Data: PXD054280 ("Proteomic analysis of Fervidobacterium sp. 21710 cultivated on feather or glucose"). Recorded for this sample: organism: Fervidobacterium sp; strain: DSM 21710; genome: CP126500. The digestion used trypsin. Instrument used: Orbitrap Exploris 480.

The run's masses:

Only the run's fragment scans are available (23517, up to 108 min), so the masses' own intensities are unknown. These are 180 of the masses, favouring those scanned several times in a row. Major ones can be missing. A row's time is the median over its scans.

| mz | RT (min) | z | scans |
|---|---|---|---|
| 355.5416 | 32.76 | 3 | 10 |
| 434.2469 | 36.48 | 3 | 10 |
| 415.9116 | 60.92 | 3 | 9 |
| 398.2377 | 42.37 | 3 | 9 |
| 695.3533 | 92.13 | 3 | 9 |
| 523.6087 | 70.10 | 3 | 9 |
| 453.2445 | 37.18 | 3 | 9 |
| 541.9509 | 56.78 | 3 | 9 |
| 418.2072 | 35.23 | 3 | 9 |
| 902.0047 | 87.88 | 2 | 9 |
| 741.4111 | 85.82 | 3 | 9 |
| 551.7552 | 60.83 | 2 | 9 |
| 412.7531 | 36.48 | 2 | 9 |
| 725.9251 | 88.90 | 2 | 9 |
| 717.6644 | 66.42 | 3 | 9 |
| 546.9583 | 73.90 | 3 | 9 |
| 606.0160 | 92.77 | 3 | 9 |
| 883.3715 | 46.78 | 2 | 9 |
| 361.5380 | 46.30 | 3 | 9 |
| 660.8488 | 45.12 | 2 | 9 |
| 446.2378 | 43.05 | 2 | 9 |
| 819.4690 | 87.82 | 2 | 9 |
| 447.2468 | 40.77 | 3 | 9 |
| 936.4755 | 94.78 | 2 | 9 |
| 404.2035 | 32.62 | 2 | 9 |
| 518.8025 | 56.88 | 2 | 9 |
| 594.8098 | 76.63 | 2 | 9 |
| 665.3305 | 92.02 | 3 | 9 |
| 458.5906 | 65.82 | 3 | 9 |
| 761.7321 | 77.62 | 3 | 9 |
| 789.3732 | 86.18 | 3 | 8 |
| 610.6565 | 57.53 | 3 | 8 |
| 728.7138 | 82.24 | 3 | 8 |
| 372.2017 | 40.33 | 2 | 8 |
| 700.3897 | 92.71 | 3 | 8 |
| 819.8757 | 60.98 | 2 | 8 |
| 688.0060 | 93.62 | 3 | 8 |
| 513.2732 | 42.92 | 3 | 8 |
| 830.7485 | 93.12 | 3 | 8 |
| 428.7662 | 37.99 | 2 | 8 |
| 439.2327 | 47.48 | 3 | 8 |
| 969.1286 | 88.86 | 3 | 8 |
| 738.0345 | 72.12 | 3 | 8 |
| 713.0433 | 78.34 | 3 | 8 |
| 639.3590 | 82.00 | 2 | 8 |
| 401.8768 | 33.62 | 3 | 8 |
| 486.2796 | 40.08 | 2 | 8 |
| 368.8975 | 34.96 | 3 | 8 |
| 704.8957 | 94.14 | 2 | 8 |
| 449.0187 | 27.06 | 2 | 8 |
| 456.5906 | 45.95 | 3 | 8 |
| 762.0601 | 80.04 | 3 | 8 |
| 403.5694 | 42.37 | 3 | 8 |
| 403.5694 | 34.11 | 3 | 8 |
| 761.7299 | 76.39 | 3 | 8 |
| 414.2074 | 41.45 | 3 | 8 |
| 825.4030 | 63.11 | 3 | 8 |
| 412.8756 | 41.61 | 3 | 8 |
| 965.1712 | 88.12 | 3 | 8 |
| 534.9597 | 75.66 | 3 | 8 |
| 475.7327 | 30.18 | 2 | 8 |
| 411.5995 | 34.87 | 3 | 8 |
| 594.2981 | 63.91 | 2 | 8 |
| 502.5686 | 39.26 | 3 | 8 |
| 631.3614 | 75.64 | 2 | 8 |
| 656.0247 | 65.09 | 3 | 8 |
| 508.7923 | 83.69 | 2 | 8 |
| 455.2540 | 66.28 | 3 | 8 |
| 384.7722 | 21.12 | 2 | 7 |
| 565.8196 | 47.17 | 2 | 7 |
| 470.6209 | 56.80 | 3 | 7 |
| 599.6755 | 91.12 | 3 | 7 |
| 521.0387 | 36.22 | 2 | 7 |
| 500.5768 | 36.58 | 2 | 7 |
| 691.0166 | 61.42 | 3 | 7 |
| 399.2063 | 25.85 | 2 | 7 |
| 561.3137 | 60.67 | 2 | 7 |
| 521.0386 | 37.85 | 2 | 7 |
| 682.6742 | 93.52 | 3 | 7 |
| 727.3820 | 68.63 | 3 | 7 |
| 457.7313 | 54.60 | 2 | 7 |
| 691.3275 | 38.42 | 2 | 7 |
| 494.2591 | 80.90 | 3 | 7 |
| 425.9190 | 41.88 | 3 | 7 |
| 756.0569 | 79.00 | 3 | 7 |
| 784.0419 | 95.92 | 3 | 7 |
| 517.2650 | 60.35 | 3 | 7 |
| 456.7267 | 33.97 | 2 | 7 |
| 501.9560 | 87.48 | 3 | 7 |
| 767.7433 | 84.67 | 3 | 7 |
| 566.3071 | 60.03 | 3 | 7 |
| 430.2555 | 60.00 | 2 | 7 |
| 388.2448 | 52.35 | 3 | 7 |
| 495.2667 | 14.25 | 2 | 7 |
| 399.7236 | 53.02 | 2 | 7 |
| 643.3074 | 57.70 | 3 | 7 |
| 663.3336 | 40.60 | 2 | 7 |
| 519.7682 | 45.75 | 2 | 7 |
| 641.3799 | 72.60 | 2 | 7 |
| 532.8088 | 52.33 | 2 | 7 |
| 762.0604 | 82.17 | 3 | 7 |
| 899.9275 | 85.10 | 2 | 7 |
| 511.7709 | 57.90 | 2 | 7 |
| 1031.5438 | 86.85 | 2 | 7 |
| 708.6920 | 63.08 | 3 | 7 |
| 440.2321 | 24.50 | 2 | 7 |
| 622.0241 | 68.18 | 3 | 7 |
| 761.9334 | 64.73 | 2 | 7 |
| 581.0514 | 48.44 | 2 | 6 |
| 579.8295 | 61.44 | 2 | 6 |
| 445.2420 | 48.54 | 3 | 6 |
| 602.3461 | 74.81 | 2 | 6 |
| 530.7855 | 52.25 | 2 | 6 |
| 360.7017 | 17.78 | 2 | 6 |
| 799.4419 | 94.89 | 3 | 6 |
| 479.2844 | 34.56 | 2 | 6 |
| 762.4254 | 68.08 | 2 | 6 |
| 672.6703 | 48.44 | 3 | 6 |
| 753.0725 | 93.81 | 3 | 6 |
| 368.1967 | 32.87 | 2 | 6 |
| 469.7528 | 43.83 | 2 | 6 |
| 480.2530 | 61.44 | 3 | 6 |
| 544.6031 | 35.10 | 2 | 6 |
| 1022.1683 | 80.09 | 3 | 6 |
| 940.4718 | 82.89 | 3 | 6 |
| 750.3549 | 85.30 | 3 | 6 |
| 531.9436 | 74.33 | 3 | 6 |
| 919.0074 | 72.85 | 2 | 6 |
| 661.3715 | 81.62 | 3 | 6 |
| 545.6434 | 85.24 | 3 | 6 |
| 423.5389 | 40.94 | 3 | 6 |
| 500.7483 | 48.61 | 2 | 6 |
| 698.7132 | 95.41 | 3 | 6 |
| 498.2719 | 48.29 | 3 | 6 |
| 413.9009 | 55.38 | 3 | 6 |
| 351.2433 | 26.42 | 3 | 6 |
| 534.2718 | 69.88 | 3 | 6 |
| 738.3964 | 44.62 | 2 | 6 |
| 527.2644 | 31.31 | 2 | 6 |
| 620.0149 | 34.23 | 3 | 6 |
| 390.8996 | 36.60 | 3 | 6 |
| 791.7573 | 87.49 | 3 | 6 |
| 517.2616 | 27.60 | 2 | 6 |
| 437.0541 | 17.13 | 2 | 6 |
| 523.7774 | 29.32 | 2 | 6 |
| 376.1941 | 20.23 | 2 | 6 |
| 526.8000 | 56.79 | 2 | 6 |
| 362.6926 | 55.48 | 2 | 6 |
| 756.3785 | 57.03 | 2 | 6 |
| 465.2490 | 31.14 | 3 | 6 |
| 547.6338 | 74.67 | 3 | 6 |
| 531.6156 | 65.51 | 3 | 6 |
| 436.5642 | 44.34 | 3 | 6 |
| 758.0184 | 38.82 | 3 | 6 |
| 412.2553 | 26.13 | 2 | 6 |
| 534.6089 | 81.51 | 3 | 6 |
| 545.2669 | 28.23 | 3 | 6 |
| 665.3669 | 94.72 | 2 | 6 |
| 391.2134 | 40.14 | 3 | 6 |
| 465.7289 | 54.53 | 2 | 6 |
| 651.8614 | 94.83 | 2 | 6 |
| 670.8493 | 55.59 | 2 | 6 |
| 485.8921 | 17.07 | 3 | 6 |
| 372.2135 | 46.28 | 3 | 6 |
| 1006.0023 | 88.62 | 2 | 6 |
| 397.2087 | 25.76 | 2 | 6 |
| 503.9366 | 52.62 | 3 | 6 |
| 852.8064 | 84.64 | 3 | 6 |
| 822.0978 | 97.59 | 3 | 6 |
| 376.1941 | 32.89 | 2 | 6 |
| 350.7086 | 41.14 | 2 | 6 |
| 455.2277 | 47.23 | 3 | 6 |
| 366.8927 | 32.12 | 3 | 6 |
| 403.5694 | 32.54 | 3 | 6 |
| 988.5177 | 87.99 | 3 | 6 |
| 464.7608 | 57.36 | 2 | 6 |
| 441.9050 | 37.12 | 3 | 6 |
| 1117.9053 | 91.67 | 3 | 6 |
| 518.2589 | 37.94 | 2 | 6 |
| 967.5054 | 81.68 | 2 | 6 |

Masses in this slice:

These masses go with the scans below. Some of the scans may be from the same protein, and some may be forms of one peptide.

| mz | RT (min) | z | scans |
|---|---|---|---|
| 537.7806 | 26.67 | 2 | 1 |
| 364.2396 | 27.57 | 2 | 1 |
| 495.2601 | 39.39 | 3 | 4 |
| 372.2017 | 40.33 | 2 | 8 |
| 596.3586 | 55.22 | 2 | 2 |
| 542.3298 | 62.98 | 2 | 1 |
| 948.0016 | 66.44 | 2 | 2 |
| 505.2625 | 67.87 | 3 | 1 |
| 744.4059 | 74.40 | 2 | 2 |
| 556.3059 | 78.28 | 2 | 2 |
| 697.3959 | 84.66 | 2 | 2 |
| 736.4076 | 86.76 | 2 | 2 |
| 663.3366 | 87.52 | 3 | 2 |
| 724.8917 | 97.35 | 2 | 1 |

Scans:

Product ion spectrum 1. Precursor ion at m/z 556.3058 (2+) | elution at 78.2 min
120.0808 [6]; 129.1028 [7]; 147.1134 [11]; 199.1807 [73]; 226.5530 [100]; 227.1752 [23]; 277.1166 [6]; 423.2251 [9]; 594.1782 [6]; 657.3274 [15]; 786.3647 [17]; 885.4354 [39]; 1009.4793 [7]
Suggested sequence: LIVESFFEK
Confidence in the match: almost certain
Fragment assignments: 120.0808 imm. F, 129.1028 y1-H2O, 147.1134 y1, 199.1807 a2, 227.1752 b2, 277.1166 int(FE), 423.2251 y3, 657.3274 y5, 786.3647 y6, 885.4354 y7

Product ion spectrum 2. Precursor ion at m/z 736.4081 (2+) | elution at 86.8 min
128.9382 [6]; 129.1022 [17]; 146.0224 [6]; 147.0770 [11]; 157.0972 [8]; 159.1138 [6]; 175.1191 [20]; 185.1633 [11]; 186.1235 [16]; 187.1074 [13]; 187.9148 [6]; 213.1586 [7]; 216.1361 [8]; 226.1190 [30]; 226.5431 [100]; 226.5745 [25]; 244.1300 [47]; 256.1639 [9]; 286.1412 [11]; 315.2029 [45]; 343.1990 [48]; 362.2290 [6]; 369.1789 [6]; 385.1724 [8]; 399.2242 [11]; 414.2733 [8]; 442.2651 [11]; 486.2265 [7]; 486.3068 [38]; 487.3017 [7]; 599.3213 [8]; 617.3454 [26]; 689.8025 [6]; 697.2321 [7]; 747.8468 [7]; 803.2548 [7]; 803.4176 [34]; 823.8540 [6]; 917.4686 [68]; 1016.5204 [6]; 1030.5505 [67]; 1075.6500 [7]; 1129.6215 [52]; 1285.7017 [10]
Suggested sequence: VSGVVINWMPTIR
Confidence in the match: almost certain
Fragment assignments: 129.1022 int(GV-CO), 157.0972 int(GV), 159.1138 a2, 175.1191 y1, 185.1633 int(VI-CO), 187.1074 b2, 213.1586 int(VI), 216.1361 a3, 226.1190 b3-H2O, 244.1300 b3, 256.1639 int(GVV), 315.2029 a4, 343.1990 b4, 414.2733 a5, 442.2651 b5, 486.3068 y4, 617.3454 y5, 803.4176 y6, 917.4686 y7, 1030.5505 y8, 1129.6215 y9, 1285.7017 y11

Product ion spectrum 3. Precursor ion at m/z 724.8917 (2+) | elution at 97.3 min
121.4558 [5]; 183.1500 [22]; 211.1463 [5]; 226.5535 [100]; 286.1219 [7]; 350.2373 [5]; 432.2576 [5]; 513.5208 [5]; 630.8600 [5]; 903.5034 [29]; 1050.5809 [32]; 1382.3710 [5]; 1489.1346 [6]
Suggested sequence: MGPIFGGMILSGLR
Confidence in the match: highly likely
Fragment assignments: 286.1219 b3, 432.2576 y4, 630.8600 y12^2, 903.5034 y9, 1050.5809 y10

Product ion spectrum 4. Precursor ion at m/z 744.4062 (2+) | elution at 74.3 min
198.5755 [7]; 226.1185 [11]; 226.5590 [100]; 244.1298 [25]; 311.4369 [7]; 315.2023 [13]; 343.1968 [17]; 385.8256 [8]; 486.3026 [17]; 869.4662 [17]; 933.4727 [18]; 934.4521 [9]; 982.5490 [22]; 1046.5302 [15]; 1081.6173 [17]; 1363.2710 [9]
Relative to scan 2, the neutral mass is about 16.00 Da heavier. The peaks in common include that scan's b3, b4 and y4. Moved by the same mass: scan 2's y7 to 933.4727, y8 to 1046.5302.
Suggested sequence: VSGVVINWM[Oxidation]PTIR
Confidence in the match: highly likely
Fragment assignments: 226.1185 b3-H2O, 244.1298 b3, 315.2023 a4, 343.1968 b4, 486.3026 y4, 869.4662 y7-CH4SO, 933.4727 y7, 982.5490 y8-CH4SO, 1046.5302 y8, 1081.6173 y9-CH4SO

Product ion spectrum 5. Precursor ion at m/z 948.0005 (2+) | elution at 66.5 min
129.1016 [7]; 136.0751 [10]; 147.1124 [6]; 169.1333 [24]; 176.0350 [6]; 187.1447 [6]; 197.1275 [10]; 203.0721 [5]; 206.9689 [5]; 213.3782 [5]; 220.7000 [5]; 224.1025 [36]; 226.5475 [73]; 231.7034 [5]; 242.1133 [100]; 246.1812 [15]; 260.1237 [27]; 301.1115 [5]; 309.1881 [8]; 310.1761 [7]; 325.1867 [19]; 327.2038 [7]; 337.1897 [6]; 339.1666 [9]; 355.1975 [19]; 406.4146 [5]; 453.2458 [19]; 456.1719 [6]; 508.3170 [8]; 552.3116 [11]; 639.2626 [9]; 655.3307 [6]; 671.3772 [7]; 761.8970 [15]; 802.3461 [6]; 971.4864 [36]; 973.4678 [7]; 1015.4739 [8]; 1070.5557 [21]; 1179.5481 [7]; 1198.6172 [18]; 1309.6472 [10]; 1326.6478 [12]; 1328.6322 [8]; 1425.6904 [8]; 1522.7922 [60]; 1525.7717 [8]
Suggested sequence: GTTLPVQQVGNEYYVVK
Confidence in the match: almost certain
Fragment assignments: 129.1016 y1-H2O, 136.0751 imm. Y, 147.1124 y1, 169.1333 int(PV-CO), 197.1275 int(PV), 242.1133 b3-H2O, 246.1812 y2, 260.1237 b3, 325.1867 int(PVQ), 355.1975 b4-H2O, 453.2458 int(PVQQ), 508.3170 y4, 552.3116 int(PVQQV), 655.3307 y11-NH3^2, 671.3772 y5, 761.8970 y13^2, 971.4864 y8, 1070.5557 y9, 1198.6172 y10, 1309.6472 y11-NH3, 1326.6478 y11, 1522.7922 y13

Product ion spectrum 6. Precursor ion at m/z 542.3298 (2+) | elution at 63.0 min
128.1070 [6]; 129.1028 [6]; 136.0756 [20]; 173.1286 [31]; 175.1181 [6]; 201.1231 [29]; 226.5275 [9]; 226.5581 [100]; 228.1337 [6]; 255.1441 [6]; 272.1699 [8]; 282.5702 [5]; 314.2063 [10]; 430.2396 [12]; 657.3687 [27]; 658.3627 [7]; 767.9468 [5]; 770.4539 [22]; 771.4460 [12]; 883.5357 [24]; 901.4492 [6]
Suggested sequence: SIILNISAPR
Confidence in the match: almost certain
Fragment assignments: 173.1286 a2, 175.1181 y1, 201.1231 b2, 228.1337 int(LN), 255.1441 y2-NH3, 272.1699 y2, 314.2063 b3, 430.2396 y4, 657.3687 y6, 770.4539 y7, 883.5357 y8

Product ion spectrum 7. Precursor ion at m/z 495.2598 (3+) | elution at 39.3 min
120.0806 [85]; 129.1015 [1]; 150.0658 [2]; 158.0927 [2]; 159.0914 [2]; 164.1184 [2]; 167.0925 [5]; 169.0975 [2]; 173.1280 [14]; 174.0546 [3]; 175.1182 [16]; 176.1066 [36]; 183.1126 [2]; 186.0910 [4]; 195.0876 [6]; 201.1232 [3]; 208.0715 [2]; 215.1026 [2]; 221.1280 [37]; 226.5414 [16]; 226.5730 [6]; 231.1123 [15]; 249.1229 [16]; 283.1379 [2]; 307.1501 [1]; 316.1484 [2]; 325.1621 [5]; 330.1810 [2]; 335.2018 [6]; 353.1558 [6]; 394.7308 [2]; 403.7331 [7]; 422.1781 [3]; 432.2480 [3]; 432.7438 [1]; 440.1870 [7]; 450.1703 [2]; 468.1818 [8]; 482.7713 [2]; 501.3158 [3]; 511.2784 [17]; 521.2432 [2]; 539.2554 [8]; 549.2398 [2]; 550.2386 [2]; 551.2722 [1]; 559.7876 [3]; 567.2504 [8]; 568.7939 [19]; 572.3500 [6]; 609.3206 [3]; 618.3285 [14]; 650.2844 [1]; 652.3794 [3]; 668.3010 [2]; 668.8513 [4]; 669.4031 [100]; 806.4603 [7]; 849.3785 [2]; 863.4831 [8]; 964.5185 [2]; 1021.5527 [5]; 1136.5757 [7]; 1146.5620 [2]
Suggested sequence: FTVDGTGHPANLVR
Confidence in the match: almost certain
Fragment assignments: 120.0806 imm. F, 158.0927 y1-NH3, 167.0925 int(GH-CO), 169.0975 int(PA), 173.1280 int(TV-CO), 175.1182 y1, 183.1126 int(TV-H2O), 195.0876 int(GH), 201.1232 int(TV), 215.1026 int(VD), 221.1280 a2, 231.1123 b2-H2O, 249.1229 b2, 283.1379 int(PAN), 316.1484 int(TVD), 330.1810 b3-H2O, 335.2018 y6^2, 353.1558 int(GTGH), 403.7331 y7^2, 432.2480 y8^2, 482.7713 y9^2, 501.3158 y4, 511.2784 y10^2, 559.7876 y11-H2O^2, 568.7939 y11^2, 572.3500 y5, 609.3206 y12-H2O^2, 618.3285 y12^2, 652.3794 y6-NH3, 668.8513 y13^2, 669.4031 y6, 806.4603 y7, 863.4831 y8, 964.5185 y9, 1021.5527 y10, 1136.5757 y11

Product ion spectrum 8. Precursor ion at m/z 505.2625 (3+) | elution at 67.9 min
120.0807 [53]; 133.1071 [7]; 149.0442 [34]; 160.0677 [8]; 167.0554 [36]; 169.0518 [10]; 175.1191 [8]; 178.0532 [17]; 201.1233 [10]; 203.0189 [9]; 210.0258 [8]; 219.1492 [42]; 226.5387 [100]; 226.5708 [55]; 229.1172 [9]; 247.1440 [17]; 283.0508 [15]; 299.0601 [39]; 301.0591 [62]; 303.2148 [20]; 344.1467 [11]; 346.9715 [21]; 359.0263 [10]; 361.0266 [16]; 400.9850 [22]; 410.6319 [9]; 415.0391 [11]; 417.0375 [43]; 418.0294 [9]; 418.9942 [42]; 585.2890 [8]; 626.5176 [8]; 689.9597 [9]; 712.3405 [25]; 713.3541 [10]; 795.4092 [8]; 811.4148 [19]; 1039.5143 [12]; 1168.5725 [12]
Suggested sequence: VFVEDLVMYDKR
Confidence in the match: almost certain
Fragment assignments: 120.0807 imm. F, 175.1191 y1, 219.1492 a2, 247.1440 b2, 303.2148 y2, 344.1467 int(VED), 712.3405 y5, 811.4148 y6, 1039.5143 y8, 1168.5725 y9

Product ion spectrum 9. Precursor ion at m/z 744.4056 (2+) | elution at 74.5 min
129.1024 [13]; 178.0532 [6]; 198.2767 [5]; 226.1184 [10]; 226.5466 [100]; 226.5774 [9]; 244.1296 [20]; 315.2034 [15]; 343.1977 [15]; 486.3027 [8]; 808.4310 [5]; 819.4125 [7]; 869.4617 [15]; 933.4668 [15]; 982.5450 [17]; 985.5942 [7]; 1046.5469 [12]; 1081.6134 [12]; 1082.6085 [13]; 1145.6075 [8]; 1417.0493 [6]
The same precursor as scan 4 and at about the same time. Shared peaks include scan 4's b3, b4, y4, y7 and y8.
Suggested sequence: VSGVVINWM[Oxidation]PTIR
Confidence in the match: almost certain
Fragment assignments: 226.1184 b3-H2O, 244.1296 b3, 315.2034 a4, 343.1977 b4, 486.3027 y4, 819.4125 y6, 869.4617 y7-CH4SO, 933.4668 y7, 982.5450 y8-CH4SO, 1046.5469 y8, 1081.6134 y9-CH4SO, 1082.6085 y9-CH4SO isotope, 1145.6075 y9

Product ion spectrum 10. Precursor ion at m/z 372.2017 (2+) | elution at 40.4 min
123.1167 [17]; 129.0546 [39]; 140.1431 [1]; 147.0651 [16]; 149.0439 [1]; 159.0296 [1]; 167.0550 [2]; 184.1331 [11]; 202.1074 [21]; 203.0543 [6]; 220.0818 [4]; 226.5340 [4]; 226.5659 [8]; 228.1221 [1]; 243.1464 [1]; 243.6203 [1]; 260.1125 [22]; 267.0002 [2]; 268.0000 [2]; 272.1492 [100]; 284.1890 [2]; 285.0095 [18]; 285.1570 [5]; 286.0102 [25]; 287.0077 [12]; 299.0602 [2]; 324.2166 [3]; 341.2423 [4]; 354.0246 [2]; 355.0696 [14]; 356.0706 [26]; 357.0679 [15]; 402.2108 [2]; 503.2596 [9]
Suggested sequence: no confident match

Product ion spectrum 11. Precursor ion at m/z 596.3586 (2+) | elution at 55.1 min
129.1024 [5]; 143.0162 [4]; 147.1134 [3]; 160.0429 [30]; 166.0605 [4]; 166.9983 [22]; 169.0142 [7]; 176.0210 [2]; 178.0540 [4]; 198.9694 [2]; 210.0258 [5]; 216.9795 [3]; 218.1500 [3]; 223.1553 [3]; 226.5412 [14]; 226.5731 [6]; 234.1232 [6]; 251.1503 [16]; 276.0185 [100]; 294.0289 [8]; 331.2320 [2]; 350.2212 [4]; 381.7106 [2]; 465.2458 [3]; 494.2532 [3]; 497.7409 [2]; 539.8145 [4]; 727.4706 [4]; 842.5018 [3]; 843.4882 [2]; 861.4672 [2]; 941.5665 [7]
Suggested sequence: LHVDPISVIAK
Confidence in the match: almost certain
Fragment assignments: 129.1024 y1-H2O, 147.1134 y1, 218.1500 y2, 223.1553 a2, 251.1503 b2, 331.2320 y3, 350.2212 b3, 381.7106 b7^2, 465.2458 b4, 539.8145 y10^2, 727.4706 y7, 842.5018 y8, 941.5665 y9

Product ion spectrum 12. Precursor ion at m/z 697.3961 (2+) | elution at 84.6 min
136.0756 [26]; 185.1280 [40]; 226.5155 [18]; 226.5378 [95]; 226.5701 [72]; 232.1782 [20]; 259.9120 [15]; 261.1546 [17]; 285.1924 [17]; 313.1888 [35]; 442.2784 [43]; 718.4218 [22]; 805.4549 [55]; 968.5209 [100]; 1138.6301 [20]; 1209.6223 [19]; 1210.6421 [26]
Suggested sequence: IAAGIYSYLPLGR
Confidence in the match: almost certain
Fragment assignments: 136.0756 imm. Y, 185.1280 b2, 285.1924 a4, 313.1888 b4, 442.2784 y4, 718.4218 y6, 805.4549 y7, 968.5209 y8, 1138.6301 y10

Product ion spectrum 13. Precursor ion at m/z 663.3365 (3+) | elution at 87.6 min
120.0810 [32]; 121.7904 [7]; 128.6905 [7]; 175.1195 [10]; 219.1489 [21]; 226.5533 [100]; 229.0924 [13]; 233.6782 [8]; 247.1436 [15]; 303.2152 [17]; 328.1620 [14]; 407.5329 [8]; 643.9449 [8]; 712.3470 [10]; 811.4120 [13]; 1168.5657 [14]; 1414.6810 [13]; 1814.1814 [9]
Compared with scan 8, the neutral mass is about 474.22 Da heavier. Shared peaks include scan 8's b2, y1, y2, y5, y6 and y9.
Suggested sequence: VFNNVFVEDLVMYDKR
Confidence in the match: highly likely
Fragment assignments: 120.0810 imm. F, 175.1195 y1, 219.1489 a2, 229.0924 int(NN), 247.1436 b2, 303.2152 y2, 328.1620 int(NNV), 712.3470 y5, 811.4120 y6, 1168.5657 y9, 1414.6810 y11

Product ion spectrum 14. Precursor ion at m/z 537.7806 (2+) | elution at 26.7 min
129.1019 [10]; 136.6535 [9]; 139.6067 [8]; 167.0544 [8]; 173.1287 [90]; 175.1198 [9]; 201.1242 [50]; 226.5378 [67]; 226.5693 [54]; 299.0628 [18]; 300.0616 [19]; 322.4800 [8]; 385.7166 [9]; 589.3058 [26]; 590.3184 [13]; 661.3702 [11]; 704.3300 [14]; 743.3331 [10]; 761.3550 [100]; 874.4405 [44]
Suggested sequence: SLIGDTQANR
Confidence in the match: almost certain
Fragment assignments: 173.1287 a2, 175.1198 y1, 201.1242 b2, 589.3058 y5, 704.3300 y6, 761.3550 y7, 874.4405 y8

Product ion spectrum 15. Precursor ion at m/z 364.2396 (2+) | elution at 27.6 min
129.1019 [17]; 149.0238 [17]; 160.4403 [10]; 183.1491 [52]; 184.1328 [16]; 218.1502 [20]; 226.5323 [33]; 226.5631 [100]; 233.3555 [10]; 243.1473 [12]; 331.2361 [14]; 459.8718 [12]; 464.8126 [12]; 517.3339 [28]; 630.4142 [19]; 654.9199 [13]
Suggested sequence: PISVIAK
Confidence in the match: almost certain
Fragment assignments: 129.1019 y1-H2O, 183.1491 a2, 218.1502 y2, 331.2361 y3, 517.3339 y5, 630.4142 y6

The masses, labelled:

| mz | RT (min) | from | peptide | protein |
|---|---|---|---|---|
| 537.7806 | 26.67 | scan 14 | SLIGDTQANR | Uncharacterized protein (A0A172T5D8) |
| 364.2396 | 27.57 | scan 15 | PISVIAK | thi4 |
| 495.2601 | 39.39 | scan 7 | FTVDGTGHPANLVR | thi4 |
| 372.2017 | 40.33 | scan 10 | unassigned | - |
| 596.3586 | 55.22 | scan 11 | LHVDPISVIAK | thi4 |
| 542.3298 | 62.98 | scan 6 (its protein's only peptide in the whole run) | SIILNISAPR | ftsZ (rests on one peptide) |
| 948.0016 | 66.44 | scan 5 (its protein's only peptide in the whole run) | GTTLPVQQVGNEYYVVK | PpiC domain-containing protein (A0A172T4C2) (rests on one peptide) |
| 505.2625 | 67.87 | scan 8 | VFVEDLVMYDKR | thi4 |
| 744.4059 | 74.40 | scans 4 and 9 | VSGVVINWM[Oxidation]PTIR | thi4 |
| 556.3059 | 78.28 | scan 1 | LIVESFFEK | thi4 |
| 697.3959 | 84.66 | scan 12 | IAAGIYSYLPLGR | proS |
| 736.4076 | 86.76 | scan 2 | VSGVVINWMPTIR | thi4 |
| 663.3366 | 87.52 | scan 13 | VFNNVFVEDLVMYDKR | thi4 |
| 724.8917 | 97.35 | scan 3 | MGPIFGGMILSGLR | thi4 |

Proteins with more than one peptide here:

- Scans 1, 2, 3, 4, 7, 8, 9, 11, 13 and 15: 8 peptides of Thiamine thiazole synthase (thi4, A0A172T2B3, Fervidobacterium pennivorans). These scans cover residues 10-18, 119-147, 150-174 and 240-253 of its 275 residues.